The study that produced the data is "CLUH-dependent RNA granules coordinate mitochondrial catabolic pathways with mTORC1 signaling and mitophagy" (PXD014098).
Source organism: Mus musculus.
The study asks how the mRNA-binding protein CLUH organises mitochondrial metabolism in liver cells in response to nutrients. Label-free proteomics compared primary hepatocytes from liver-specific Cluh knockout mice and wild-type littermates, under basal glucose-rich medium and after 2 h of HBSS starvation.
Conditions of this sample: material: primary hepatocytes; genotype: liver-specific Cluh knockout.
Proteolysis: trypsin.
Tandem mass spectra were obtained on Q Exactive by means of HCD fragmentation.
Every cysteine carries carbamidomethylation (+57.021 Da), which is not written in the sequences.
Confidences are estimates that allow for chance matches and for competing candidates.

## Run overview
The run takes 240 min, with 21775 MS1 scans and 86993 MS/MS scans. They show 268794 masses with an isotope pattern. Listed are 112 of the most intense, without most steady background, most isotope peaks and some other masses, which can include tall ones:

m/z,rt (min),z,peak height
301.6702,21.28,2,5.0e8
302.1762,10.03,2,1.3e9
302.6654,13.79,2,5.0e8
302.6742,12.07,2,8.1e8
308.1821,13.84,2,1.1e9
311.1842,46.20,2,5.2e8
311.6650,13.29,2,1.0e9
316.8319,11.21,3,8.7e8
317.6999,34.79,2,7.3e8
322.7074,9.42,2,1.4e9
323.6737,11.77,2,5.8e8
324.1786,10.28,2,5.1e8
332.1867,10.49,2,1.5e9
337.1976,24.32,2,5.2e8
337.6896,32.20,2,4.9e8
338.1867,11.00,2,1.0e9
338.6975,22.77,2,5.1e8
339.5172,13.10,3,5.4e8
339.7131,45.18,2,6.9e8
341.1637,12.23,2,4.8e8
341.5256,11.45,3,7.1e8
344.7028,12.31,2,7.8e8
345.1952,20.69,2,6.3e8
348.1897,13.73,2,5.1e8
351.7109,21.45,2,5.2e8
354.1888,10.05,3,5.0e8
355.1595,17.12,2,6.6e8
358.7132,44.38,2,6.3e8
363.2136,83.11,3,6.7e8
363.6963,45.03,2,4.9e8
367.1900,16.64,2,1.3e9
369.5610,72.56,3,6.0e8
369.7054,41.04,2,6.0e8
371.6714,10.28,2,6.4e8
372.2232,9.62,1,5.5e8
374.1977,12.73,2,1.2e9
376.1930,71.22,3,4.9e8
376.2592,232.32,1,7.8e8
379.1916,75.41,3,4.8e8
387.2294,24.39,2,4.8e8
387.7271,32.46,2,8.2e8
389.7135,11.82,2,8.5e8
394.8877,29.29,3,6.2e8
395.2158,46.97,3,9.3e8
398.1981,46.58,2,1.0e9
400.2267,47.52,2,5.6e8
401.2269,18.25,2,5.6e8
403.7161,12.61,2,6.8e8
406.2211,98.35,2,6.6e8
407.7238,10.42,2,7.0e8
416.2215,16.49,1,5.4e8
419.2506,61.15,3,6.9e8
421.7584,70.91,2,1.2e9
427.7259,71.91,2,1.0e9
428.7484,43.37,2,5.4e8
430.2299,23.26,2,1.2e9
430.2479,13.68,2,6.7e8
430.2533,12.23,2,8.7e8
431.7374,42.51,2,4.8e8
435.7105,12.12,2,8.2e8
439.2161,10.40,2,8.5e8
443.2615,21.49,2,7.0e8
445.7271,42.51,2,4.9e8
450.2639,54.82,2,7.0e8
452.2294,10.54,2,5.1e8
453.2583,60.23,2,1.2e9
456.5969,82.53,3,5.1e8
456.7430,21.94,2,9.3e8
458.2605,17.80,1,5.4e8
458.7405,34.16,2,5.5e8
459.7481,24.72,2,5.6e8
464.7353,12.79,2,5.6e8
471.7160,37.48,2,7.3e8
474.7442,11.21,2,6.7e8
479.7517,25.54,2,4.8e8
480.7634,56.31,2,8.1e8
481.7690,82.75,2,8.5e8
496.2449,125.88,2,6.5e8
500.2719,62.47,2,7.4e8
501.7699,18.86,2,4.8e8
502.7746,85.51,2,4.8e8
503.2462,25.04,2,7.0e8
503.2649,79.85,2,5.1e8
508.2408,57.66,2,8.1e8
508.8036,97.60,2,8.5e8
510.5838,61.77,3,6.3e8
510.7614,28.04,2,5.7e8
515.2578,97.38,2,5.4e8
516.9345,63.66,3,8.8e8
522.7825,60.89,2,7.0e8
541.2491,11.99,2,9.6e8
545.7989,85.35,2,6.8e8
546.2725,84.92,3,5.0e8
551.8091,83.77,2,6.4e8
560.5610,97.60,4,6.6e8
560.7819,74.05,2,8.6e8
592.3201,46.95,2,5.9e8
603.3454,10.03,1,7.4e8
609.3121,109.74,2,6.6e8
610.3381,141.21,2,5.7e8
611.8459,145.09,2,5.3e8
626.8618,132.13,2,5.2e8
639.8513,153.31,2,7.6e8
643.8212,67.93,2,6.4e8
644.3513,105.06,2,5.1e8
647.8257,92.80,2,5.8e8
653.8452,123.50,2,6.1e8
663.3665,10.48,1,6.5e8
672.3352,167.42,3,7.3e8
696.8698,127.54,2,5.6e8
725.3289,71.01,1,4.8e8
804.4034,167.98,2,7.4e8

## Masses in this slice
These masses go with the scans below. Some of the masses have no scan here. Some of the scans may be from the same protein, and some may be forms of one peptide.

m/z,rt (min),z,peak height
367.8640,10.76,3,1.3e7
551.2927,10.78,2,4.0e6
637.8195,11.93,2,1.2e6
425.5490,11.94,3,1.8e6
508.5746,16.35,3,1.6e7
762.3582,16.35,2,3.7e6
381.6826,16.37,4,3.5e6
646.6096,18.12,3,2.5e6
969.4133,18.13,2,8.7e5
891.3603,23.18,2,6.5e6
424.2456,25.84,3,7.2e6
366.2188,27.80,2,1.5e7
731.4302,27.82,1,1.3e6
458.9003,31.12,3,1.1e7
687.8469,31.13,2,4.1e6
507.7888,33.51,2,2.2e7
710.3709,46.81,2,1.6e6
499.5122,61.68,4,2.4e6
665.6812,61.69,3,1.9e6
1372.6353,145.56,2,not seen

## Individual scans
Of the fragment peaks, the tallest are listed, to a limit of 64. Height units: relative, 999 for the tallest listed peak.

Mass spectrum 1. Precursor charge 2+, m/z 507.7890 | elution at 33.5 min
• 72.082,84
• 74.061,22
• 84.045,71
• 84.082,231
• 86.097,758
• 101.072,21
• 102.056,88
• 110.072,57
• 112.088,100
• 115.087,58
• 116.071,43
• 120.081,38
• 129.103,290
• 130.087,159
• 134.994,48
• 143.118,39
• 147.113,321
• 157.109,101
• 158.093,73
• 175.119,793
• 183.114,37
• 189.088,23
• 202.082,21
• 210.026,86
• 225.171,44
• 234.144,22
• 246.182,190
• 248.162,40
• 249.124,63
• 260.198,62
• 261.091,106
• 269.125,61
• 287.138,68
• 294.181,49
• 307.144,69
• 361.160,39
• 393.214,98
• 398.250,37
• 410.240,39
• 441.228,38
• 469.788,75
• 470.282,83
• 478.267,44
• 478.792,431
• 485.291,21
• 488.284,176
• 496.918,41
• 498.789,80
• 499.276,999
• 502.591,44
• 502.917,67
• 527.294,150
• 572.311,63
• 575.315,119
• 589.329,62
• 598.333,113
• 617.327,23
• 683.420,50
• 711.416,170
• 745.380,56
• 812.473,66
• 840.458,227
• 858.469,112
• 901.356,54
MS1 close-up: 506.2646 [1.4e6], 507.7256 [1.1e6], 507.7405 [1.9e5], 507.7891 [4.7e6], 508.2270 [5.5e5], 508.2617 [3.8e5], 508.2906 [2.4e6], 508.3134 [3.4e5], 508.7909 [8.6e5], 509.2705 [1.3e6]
Peak labels:
m/z 499.28: precursor-NH3^2+
m/z 175.12: y1
m/z 86.10: imm(L/I)
m/z 840.46: b7
m/z 488.28: y4
m/z 711.42: b6
m/z 527.29: b4
m/z 598.33: b5
m/z 858.47: y7
m/z 157.11: y1-H2O
m/z 112.09: imm(R-NH3)
m/z 102.06: imm(E)
m/z 498.79: precursor-H2O^2+
m/z 158.09: y1-NH3
m/z 84.05: imm(E-H2O)
m/z 287.14: y2-NH3
m/z 745.38: y6
m/z 683.42: a6
m/z 398.25: b3
m/z 617.33: y5
m/z 101.07: imm(Q)
Best candidate: RLQEALER
Match probability: 99%

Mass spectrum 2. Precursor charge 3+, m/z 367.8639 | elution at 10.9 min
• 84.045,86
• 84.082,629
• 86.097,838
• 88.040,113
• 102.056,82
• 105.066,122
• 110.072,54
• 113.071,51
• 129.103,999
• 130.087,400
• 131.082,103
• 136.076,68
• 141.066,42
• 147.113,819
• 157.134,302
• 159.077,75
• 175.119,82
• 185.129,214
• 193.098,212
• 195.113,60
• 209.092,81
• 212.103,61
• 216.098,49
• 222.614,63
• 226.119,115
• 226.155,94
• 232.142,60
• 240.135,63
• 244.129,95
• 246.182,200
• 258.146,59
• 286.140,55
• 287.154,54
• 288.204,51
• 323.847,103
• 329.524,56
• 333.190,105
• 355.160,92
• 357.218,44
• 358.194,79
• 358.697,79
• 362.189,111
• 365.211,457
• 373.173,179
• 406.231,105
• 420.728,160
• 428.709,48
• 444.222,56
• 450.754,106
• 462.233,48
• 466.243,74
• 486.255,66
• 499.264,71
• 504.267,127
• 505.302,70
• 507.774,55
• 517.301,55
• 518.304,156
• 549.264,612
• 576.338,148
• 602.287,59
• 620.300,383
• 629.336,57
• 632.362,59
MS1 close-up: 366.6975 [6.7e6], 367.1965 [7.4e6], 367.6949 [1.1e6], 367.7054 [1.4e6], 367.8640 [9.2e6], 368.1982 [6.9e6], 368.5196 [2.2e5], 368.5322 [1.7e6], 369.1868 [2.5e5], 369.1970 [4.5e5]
Peak labels:
m/z 129.10: y1-H2O
m/z 147.11: y1
m/z 84.08: imm(K-NH3)
m/z 365.21: y6^2+
m/z 130.09: y1-NH3
m/z 246.18: y2
m/z 373.17: b3
m/z 420.73: y7-H2O^2+
m/z 504.27: y4
m/z 226.12: b2-H2O
m/z 88.04: a1
m/z 362.19: precursor-NH3^3+
m/z 244.13: b2
m/z 355.16: b3-H2O
m/z 84.05: imm(E-H2O)
m/z 102.06: imm(E)
m/z 358.19: y3-NH3
m/z 486.26: y4-H2O
m/z 632.36: y5
m/z 329.52: y8^3+
m/z 428.71: b7^2+
m/z 357.22: y3-H2O
Best candidate: DKEPKEEVK
Match probability: 99%

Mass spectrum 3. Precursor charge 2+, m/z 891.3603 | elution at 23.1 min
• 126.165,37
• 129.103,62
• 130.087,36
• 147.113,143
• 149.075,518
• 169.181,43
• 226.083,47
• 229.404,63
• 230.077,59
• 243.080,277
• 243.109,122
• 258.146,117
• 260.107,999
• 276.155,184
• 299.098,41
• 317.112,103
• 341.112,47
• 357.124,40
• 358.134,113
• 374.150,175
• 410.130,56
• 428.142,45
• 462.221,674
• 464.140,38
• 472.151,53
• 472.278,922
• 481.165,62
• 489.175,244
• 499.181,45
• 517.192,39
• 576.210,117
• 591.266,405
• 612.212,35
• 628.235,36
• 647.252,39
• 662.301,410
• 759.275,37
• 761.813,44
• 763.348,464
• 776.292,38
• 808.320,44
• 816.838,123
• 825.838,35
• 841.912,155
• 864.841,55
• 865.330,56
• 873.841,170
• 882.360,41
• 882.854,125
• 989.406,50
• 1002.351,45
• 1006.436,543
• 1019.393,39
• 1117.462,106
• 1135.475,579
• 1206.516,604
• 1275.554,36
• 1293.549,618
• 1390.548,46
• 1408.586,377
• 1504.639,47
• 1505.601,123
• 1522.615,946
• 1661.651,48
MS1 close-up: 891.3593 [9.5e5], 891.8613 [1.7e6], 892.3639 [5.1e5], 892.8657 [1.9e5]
Peak labels:
m/z 260.11: b2
m/z 1522.62: y14
m/z 462.22: y4
m/z 1293.55: y12
m/z 1206.52: y11
m/z 1135.48: y10
m/z 1006.44: y9
m/z 763.35: y7
m/z 662.30: y6
m/z 591.27: y5
m/z 1408.59: y13
m/z 243.08: b2-NH3
m/z 489.18: b4
m/z 276.16: y2
m/z 374.15: b3
m/z 147.11: y1
m/z 882.85: precursor-NH3^2+
m/z 1505.60: y14-NH3
m/z 816.84: y15-H2O^2+
m/z 243.11: internal QN
m/z 258.15: y2-H2O
m/z 576.21: b5
m/z 358.13: internal QND
m/z 1117.46: y10-H2O
m/z 317.11: internal NDS
m/z 129.10: y1-H2O
m/z 230.08: internal ND
m/z 472.15: b4-NH3
m/z 989.41: y9-NH3
m/z 1390.55: y13-H2O
m/z 1002.35: b9-NH3
m/z 761.81: y14^2+
m/z 299.10: internal NDS-H2O
m/z 882.36: precursor-H2O^2+
m/z 357.12: b3-NH3
m/z 647.25: b6
m/z 776.29: b7
m/z 1275.55: y12-H2O
m/z 130.09: y1-NH3
m/z 825.84: y15^2+
Best candidate: MQNDSAENETAEGEEK
Match probability: 99%

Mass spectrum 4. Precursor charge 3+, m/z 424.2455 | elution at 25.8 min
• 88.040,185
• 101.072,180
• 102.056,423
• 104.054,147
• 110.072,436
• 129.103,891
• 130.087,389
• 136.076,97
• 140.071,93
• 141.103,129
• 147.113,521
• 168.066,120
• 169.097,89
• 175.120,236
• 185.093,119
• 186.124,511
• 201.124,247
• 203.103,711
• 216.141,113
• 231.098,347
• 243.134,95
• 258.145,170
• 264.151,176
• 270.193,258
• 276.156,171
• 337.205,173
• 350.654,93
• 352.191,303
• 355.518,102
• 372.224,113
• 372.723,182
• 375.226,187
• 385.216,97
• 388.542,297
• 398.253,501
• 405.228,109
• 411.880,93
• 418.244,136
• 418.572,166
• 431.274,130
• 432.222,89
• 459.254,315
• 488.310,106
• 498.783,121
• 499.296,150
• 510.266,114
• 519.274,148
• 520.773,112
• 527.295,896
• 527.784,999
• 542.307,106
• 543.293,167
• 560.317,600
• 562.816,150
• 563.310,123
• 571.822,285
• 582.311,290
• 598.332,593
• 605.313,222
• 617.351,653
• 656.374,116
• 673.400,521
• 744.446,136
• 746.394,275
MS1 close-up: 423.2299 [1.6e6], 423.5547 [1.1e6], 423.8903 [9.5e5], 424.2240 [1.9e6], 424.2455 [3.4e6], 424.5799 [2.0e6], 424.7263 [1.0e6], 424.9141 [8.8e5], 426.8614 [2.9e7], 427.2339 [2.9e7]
Compared with scan 1, this peptide measures about 256.15 Da heavier. The peaks in common include that scan's b3, b4 and b5. Shifted by that mass: scan 1's y1 to 431.27 (y3 here).
Peak labels:
m/z 527.30: b4
m/z 129.10: y1-H2O
m/z 560.32: y4
m/z 598.33: b5
m/z 673.40: y5
m/z 147.11: y1
m/z 398.25: b3
m/z 102.06: imm(E)
m/z 130.09: y1-NH3
m/z 270.19: b2
m/z 372.72: y6^2+
m/z 101.07: imm(Q)
m/z 264.15: b4^2+
m/z 337.21: y5^2+
m/z 258.15: y2-NH3
m/z 543.29: y4-NH3
m/z 418.57: precursor-NH3^3+
m/z 562.82: b9^2+
m/z 418.24: precursor-H2O^3+
m/z 431.27: y3
m/z 498.78: b8^2+
m/z 656.37: y5-NH3
m/z 510.27: b4-NH3
m/z 216.14: y3^2+
m/z 542.31: y4-H2O
Best candidate: RLQEALERQK
Match probability: 99%

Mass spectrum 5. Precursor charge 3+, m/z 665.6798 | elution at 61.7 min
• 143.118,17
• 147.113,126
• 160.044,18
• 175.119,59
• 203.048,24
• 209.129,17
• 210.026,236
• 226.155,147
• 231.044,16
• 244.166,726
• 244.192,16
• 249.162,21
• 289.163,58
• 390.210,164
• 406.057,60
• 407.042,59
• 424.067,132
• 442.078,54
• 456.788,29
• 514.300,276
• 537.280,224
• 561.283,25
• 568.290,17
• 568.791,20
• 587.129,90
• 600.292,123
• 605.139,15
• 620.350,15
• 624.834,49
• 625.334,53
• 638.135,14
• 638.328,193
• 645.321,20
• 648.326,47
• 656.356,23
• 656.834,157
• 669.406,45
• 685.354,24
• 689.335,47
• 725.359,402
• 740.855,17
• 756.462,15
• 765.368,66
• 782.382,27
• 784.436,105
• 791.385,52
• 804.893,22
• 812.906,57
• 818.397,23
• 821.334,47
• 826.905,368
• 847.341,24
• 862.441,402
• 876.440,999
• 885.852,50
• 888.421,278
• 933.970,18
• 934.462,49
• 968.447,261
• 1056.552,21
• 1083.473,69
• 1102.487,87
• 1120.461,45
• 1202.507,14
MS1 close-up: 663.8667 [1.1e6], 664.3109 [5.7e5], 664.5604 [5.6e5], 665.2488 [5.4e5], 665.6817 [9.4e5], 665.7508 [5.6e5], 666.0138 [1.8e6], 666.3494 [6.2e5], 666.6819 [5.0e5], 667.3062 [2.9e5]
Peak labels:
m/z 876.44: b16^2+
m/z 244.17: y2
m/z 725.36: internal PDDRLQ
m/z 826.91: b15^2+
m/z 514.30: y9^2+
m/z 968.45: b9
m/z 226.16: y2-H2O
m/z 147.11: y1
m/z 1083.47: b10
m/z 791.39: b14^2+
m/z 456.79: y8^2+
m/z 782.38: b14-H2O^2+
m/z 818.40: b15-NH3^2+
m/z 756.46: y7
Best candidate: GVNEREAPDDRLQTAVPK
Match probability: 98%

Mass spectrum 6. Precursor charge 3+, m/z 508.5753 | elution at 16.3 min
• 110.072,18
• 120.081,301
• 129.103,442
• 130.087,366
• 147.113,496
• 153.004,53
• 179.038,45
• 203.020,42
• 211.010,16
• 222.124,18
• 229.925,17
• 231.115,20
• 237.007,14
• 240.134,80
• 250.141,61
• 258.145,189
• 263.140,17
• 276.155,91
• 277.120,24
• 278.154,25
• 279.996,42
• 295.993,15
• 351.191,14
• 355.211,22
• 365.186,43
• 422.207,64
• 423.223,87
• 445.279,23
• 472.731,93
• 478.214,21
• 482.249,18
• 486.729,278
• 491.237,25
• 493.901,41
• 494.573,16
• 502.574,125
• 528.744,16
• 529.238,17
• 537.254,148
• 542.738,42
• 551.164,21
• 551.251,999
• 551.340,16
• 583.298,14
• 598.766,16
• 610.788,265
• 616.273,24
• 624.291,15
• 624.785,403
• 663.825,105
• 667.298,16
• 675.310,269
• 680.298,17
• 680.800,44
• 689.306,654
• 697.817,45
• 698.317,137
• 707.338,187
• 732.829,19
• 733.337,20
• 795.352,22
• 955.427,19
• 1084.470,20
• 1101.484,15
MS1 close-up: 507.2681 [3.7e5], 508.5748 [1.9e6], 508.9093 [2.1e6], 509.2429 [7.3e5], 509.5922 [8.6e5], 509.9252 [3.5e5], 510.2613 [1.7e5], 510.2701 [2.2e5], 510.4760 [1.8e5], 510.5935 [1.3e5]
Peak labels:
m/z 551.25: b9^2+
m/z 689.31: b11^2+
m/z 147.11: y1
m/z 129.10: y1-H2O
m/z 624.79: b10^2+
m/z 130.09: y1-NH3
m/z 120.08: imm(F)
m/z 486.73: b8^2+
m/z 258.15: y2-H2O
m/z 502.57: precursor-H2O^3+
m/z 276.16: y2
m/z 423.22: y3
m/z 422.21: b7^2+
m/z 250.14: b4^2+
m/z 365.19: b6^2+
m/z 542.74: b9-NH3^2+
m/z 277.12: internal EF
m/z 616.27: b10-NH3^2+
m/z 795.35: y6
m/z 478.21: b8-NH3^2+
m/z 1084.47: b9-NH3
m/z 955.43: b8-NH3
m/z 482.25: b4-NH3
m/z 680.30: b11-H2O^2+
m/z 1101.48: b9
m/z 583.30: b5-NH3
Best candidate: RRGETENEEFEK
Match probability: 99%

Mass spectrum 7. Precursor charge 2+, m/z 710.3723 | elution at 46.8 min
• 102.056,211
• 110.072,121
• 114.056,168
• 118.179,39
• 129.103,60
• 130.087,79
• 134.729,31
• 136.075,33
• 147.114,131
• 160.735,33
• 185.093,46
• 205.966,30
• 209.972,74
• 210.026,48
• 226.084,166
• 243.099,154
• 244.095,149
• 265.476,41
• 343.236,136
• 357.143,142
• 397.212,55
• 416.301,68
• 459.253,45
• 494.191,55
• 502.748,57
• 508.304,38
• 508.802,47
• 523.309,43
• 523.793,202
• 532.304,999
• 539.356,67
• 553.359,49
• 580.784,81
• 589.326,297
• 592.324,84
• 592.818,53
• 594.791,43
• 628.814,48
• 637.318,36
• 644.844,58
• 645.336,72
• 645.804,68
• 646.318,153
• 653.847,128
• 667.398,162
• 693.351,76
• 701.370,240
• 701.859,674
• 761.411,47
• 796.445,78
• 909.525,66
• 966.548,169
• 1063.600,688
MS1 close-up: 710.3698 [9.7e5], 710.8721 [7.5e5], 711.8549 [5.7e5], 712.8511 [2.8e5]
Peak labels:
m/z 532.30: y9^2+
m/z 1063.60: y9
m/z 701.86: precursor-NH3^2+
m/z 589.33: y10^2+
m/z 701.37: precursor-H2O^2+
m/z 102.06: imm(E)
m/z 523.79: y9-NH3^2+
m/z 966.55: y8
m/z 114.06: b1
m/z 226.08: internal EN-H2O
m/z 667.40: y5
m/z 243.10: b2
m/z 244.10: internal EN
m/z 357.14: b3
m/z 147.11: y1
m/z 653.85: y11^2+
m/z 110.07: imm(H)
m/z 580.78: b10^2+
m/z 130.09: y1-NH3
m/z 796.45: y6
m/z 645.34: y11-NH3^2+
m/z 416.30: y3
m/z 909.53: y7
m/z 129.10: y1-H2O
m/z 644.84: y11-H2O^2+
m/z 494.19: b5-NH3
m/z 553.36: y4
m/z 628.81: b11-NH3^2+
m/z 523.31: y9-H2O^2+
m/z 637.32: b11^2+
Best candidate: (+42.01)-AENPGLENHRIK
Match probability: 99%

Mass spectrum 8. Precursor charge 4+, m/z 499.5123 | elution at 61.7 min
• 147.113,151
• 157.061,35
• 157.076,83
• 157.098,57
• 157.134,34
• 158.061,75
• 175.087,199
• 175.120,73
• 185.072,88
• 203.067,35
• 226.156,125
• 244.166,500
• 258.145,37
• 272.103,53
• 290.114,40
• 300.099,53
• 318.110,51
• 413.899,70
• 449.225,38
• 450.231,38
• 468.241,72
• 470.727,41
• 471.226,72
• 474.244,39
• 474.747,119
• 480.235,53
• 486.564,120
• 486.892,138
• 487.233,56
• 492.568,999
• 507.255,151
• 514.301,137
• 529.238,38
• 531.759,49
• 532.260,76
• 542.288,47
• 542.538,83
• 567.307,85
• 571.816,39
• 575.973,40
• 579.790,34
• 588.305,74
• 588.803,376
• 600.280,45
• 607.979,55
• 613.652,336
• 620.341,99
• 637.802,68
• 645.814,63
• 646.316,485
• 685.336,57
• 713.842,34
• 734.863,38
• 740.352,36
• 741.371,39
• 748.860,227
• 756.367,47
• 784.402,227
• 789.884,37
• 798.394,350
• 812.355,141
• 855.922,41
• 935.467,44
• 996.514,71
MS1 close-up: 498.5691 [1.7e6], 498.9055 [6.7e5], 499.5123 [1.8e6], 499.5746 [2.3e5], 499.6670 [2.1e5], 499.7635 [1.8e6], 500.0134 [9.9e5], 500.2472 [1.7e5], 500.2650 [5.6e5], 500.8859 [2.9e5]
Same neutral mass as scan 5, in a different charge state and at about the same time. The peaks in common include that scan's y1, y2 and y9^2+.
Peak labels:
m/z 244.17: y2
m/z 613.65: y16^3+
m/z 147.11: y1
m/z 514.30: y9^2+
m/z 226.16: y2-H2O
m/z 620.34: y11^2+
m/z 413.90: y11^3+
m/z 685.34: b6
m/z 157.10: b2
m/z 756.37: b7
m/z 571.82: y10^2+
m/z 529.24: internal NERE
Best candidate: GVNEREAPDDRLQTAVPK
Match probability: 90%

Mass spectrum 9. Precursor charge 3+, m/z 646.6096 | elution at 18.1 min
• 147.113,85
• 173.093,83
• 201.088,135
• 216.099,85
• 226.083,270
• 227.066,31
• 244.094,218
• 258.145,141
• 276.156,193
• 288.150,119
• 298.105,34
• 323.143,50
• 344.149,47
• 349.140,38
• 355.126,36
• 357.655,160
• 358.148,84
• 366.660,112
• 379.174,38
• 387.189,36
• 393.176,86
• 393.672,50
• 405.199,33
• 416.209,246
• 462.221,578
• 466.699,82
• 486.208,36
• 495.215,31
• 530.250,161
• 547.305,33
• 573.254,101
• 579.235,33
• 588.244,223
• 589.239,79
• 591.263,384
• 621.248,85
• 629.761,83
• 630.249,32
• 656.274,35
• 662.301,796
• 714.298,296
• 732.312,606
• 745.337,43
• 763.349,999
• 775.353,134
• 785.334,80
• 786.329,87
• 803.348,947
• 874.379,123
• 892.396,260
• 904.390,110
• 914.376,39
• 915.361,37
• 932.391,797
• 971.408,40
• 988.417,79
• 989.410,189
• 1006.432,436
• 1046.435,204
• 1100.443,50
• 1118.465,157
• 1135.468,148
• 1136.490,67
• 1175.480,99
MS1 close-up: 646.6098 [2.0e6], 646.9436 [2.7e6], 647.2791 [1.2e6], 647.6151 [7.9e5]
Against scan 3, this peptide measures about 156.10 Da heavier. Recurring here: scan 3's y1, y2, y4, y5, y6, y7, y9 and y10. Shifted by that mass: scan 3's b2 to 416.21 (b3 here), b3 to 530.25 (b4 here), b5 to 732.31 (b6 here), b6 to 803.35 (b7 here), b7 to 932.39 (b8 here).
Peak labels:
m/z 763.35: y7
m/z 803.35: b7
m/z 932.39: b8
m/z 662.30: y6
m/z 732.31: b6
m/z 462.22: y4
m/z 1006.43: y9
m/z 591.26: y5
m/z 714.30: b6-H2O
m/z 226.08: internal EN-H2O
m/z 892.40: y8
m/z 416.21: b3
m/z 588.24: b10^2+
m/z 244.09: internal EN
m/z 1046.44: b9
m/z 276.16: y2
m/z 989.41: y9-NH3
m/z 530.25: b4
m/z 357.66: b6-H2O^2+
m/z 1135.47: y10
m/z 258.15: y2-H2O
m/z 201.09: internal AE
m/z 775.35: a7
m/z 874.38: y8-H2O
m/z 288.15: b2
m/z 366.66: b6^2+
m/z 573.25: y5-H2O
m/z 1175.48: b10
m/z 786.33: b7-NH3
m/z 393.18: b7-H2O^2+
m/z 147.11: y1
m/z 216.10: internal EN-CO
m/z 358.15: b6-NH3^2+
m/z 173.09: internal TA
m/z 629.76: b11-H2O^2+
m/z 466.70: b8^2+
m/z 785.33: b7-H2O
m/z 988.42: y9-H2O
m/z 323.14: b5^2+
m/z 745.34: y7-H2O
m/z 914.38: b8-H2O
m/z 915.36: b8-NH3
m/z 387.19: y3-H2O
m/z 579.24: b10-H2O^2+
m/z 405.20: y3
m/z 630.25: b11-NH3^2+
Best candidate: RMQNDSAENETAEGEEK
Match probability: 99%

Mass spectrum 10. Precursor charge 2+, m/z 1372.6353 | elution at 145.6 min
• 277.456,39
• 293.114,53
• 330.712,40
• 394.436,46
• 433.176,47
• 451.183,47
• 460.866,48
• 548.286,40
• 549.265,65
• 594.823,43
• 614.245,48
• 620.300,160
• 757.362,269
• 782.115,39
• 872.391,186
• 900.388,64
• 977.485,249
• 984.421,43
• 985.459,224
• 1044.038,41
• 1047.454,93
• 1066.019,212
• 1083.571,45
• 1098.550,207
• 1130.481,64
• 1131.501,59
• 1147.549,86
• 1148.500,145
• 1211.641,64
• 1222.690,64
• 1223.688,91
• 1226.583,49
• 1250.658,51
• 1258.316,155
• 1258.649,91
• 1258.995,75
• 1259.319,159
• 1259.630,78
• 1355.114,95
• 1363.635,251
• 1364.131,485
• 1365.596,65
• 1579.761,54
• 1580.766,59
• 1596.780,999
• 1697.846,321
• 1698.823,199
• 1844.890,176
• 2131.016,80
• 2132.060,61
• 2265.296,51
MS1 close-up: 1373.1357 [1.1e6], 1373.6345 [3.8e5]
Peak labels:
m/z 1596.78: y14
m/z 1364.13: precursor-NH3^2+
m/z 1697.85: y15
m/z 757.36: y7
m/z 1363.64: precursor-H2O^2+
m/z 985.46: y9
m/z 1066.02: y19^2+
m/z 1098.55: y10
m/z 872.39: y8
m/z 1844.89: y16
m/z 620.30: y6
m/z 1148.50: b10
m/z 1047.45: b9
m/z 1147.55: y20^2+
m/z 2131.02: y19
m/z 549.27: y5
m/z 1130.48: b10-H2O
m/z 1211.64: y11
m/z 900.39: b8
m/z 1580.77: y14-NH3 isotope
m/z 1579.76: y14-NH3
m/z 293.11: b2
m/z 1226.58: y22^2+
m/z 614.25: b5
m/z 433.18: b4-H2O
m/z 451.18: b4
Best candidate: YESAYGTQFTPCQLLLDHANNSSK
Match probability: 99%

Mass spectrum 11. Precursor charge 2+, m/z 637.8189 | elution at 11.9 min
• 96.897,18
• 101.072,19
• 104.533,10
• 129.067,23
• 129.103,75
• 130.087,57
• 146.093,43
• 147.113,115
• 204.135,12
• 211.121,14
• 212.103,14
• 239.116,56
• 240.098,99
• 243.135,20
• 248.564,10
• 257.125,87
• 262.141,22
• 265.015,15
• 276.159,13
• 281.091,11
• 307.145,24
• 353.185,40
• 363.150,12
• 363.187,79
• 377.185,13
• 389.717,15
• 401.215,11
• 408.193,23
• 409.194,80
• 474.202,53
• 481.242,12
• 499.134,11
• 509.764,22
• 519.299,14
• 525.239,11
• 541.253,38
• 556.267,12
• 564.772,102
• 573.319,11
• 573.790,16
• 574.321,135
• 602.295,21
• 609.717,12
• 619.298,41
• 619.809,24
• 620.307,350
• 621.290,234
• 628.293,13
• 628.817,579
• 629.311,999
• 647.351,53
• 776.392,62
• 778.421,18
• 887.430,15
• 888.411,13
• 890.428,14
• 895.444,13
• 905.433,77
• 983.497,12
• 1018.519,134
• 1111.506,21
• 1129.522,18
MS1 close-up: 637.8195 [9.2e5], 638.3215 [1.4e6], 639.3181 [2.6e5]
Peak labels:
m/z 629.31: precursor-NH3^2+
m/z 628.82: precursor-H2O^2+
m/z 1018.52: y8
m/z 147.11: y1
m/z 564.77: b9^2+
m/z 240.10: b2-NH3
m/z 257.13: b2
m/z 363.19: y3
m/z 905.43: y7
m/z 129.10: y1-H2O
m/z 776.39: y6
m/z 130.09: y1-NH3
m/z 239.12: b2-H2O
m/z 647.35: y5
m/z 353.19: b3-NH3
m/z 509.76: y8^2+
m/z 1111.51: b9-NH3
m/z 243.14: internal LE
m/z 101.07: a1
m/z 573.79: y9^2+
m/z 887.43: y7-H2O
m/z 519.30: y4
m/z 276.16: y2
m/z 895.44: b7-NH3
m/z 888.41: y7-NH3
m/z 628.29: b5
m/z 481.24: b4-H2O
Best candidate: QQLEEQRSEK
Match probability: 99%

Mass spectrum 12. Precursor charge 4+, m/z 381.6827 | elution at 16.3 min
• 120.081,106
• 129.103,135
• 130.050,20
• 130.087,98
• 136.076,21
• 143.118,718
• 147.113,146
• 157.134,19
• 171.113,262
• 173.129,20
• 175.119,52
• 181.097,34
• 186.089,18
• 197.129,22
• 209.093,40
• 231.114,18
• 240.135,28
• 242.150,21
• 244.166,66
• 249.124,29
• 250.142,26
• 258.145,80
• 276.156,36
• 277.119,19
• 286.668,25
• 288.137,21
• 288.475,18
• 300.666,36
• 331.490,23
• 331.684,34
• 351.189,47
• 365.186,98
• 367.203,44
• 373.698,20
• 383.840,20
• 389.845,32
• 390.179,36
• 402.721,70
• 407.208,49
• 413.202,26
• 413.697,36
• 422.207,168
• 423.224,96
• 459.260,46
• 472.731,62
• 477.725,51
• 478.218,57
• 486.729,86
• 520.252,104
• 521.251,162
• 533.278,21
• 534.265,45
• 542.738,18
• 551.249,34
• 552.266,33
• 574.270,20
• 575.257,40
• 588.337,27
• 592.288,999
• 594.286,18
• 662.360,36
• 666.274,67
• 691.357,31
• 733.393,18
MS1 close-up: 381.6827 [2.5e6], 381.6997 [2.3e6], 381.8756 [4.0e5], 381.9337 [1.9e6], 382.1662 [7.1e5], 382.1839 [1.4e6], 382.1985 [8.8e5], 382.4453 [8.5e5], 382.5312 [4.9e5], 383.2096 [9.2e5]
Same neutral mass as scan 6, at another charge and at about the same time. Shared peaks include that scan's b4^2+, b6^2+, b7^2+, b8^2+, b9^2+, y1, y2 and y3.
Peak labels:
m/z 422.21: b7^2+
m/z 147.11: y1
m/z 129.10: y1-H2O
m/z 120.08: imm(F)
m/z 365.19: b6^2+
m/z 130.09: y1-NH3
m/z 423.22: y3
m/z 486.73: b8^2+
m/z 258.15: y2-H2O
m/z 478.22: b8-NH3^2+
m/z 477.73: b8-H2O^2+
m/z 413.70: b7-NH3^2+
m/z 300.67: b5^2+
m/z 276.16: y2
m/z 551.25: b9^2+
m/z 552.27: y4
m/z 413.20: b7-H2O^2+
m/z 250.14: b4^2+
m/z 542.74: b9-NH3^2+
Best candidate: RRGETENEEFEK
Match probability: 99%

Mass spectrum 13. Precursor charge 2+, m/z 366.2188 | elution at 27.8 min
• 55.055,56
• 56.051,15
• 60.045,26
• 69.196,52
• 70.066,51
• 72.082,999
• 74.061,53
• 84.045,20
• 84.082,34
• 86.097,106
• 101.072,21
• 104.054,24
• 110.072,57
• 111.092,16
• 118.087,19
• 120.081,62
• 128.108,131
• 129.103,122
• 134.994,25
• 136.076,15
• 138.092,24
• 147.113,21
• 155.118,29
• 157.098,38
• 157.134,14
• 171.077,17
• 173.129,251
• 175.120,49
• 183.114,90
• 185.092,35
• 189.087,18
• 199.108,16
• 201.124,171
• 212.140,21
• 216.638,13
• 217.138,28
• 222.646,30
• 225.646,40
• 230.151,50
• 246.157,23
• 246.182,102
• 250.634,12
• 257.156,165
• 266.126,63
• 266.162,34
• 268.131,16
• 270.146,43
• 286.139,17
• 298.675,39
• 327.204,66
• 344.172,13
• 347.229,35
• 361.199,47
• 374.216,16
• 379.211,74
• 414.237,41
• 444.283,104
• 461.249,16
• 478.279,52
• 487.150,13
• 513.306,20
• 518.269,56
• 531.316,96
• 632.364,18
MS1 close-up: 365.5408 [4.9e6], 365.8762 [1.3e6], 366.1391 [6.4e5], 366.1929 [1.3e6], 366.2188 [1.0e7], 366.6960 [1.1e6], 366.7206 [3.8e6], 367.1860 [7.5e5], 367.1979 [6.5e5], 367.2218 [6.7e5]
Peak labels:
m/z 72.08: imm(V)
m/z 173.13: a2
m/z 201.12: b2
m/z 257.16: y5-H2O^2+
m/z 444.28: y4
m/z 246.18: y2
m/z 531.32: y5
m/z 183.11: b2-H2O
m/z 327.20: internal PTK
m/z 74.06: imm(T)
m/z 70.07: imm(P)
m/z 230.15: internal TK
m/z 270.15: b3-H2O
m/z 414.24: internal SPTK
m/z 298.68: b6-H2O^2+
m/z 157.10: internal SP-CO
m/z 347.23: y3
m/z 185.09: internal SP
m/z 266.16: y5^2+
m/z 84.08: imm(K-NH3)
m/z 222.65: y4^2+
m/z 60.05: imm(S)
m/z 212.14: internal TK-H2O
m/z 513.31: y5-H2O
m/z 118.09: y1
m/z 632.36: y6
m/z 189.09: internal TS
m/z 171.08: internal TS-H2O
m/z 286.14: internal TSP
m/z 199.11: internal PT
m/z 268.13: internal TSP-H2O
Best candidate: VTSPTKV
Match probability: 99%
Likely interfering peptide: HQLVVGSQAR, 3+, precursor 365.54. Ions: y1 175.12, y2 246.16, b2 266.13, y3 374.22, b3 379.21, y4 461.25, b4 478.28, y5 518.27

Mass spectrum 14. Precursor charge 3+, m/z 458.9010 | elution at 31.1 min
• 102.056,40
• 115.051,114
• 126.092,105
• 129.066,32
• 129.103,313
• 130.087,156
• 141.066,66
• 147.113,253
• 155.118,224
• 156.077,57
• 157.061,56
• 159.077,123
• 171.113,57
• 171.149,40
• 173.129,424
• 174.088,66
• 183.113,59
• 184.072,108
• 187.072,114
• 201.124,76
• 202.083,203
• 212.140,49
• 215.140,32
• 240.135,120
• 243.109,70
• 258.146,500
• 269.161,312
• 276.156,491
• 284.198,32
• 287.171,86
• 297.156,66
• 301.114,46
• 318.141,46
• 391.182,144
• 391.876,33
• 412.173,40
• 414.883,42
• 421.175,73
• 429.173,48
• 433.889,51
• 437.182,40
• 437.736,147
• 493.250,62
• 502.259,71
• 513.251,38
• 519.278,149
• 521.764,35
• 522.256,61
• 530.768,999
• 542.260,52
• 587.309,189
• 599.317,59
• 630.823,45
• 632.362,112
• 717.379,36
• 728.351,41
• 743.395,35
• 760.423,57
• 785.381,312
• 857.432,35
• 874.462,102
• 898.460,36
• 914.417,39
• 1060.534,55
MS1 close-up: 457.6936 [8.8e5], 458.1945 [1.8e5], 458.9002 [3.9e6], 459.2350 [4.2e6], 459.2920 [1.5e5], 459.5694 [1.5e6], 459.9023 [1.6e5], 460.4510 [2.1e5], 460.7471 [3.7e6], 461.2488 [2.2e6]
Peak labels:
m/z 530.77: y9^2+
m/z 258.15: y2-H2O
m/z 276.16: y2
m/z 173.13: internal SL-CO
m/z 129.10: y1-H2O
m/z 147.11: y1
m/z 202.08: b3
m/z 587.31: y10^2+
m/z 130.09: y1-NH3
m/z 519.28: y4
m/z 437.74: y7^2+
m/z 391.18: y3
m/z 159.08: internal GE-CO
m/z 187.07: internal GE
m/z 115.05: b2
m/z 632.36: y5
m/z 184.07: b3-H2O
m/z 874.46: y7
m/z 201.12: internal SL
m/z 502.26: y8^2+
m/z 243.11: internal NQ
m/z 297.16: b4-H2O
m/z 174.09: a3
m/z 493.25: y8-H2O^2+
m/z 522.26: y9-NH3^2+
m/z 183.11: internal SL-H2O
m/z 171.11: internal LG
m/z 760.42: y6
m/z 1060.53: y9
m/z 429.17: internal GENQ
m/z 301.11: internal GEN
m/z 630.82: y11^2+
m/z 102.06: imm(E)
m/z 743.40: y6-NH3
m/z 521.76: y9-H2O^2+
m/z 857.43: y7-NH3
m/z 391.88: y10^3+
Best candidate: GGSLGENQIKDEK
Match probability: 99%

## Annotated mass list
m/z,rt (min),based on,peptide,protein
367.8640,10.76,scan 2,DKEPKEEVK,Cald1
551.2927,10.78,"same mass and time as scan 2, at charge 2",DKEPKEEVK,Cald1
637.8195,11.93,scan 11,QQLEEQRSEK,Cald1
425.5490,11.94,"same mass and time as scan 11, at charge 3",QQLEEQRSEK,Cald1
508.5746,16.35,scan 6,RRGETENEEFEK,Cald1
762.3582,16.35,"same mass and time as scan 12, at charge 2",RRGETENEEFEK,Cald1
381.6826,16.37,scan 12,RRGETENEEFEK,Cald1
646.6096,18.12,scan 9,RMQNDSAENETAEGEEK,Cald1
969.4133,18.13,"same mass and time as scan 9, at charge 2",RMQNDSAENETAEGEEK,Cald1
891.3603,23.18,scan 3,MQNDSAENETAEGEEK,Cald1
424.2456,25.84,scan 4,RLQEALERQK,Cald1
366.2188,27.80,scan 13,VTSPTKV,Cald1
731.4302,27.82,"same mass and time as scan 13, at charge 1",VTSPTKV,Cald1
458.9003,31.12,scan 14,GGSLGENQIKDEK,a variant or close relative of Cald1
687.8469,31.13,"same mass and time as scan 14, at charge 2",GGSLGENQIKDEK,a variant or close relative of Cald1
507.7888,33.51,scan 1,RLQEALER,Cald1
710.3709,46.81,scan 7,(+42.01)-AENPGLENHRIK,Kpna3
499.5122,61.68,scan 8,GVNEREAPDDRLQTAVPK,Cald1
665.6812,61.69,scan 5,GVNEREAPDDRLQTAVPK,Cald1
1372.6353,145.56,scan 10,YESAYGTQFTPCQLLLDHANNSSK,Hadha

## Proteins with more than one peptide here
- Scans 1, 2, 3, 4, 5, 6, 8, 9, 11, 12, 13 and 14: 10 peptides of Caldesmon 1 (Cald1, E9QA15) or of its close relatives.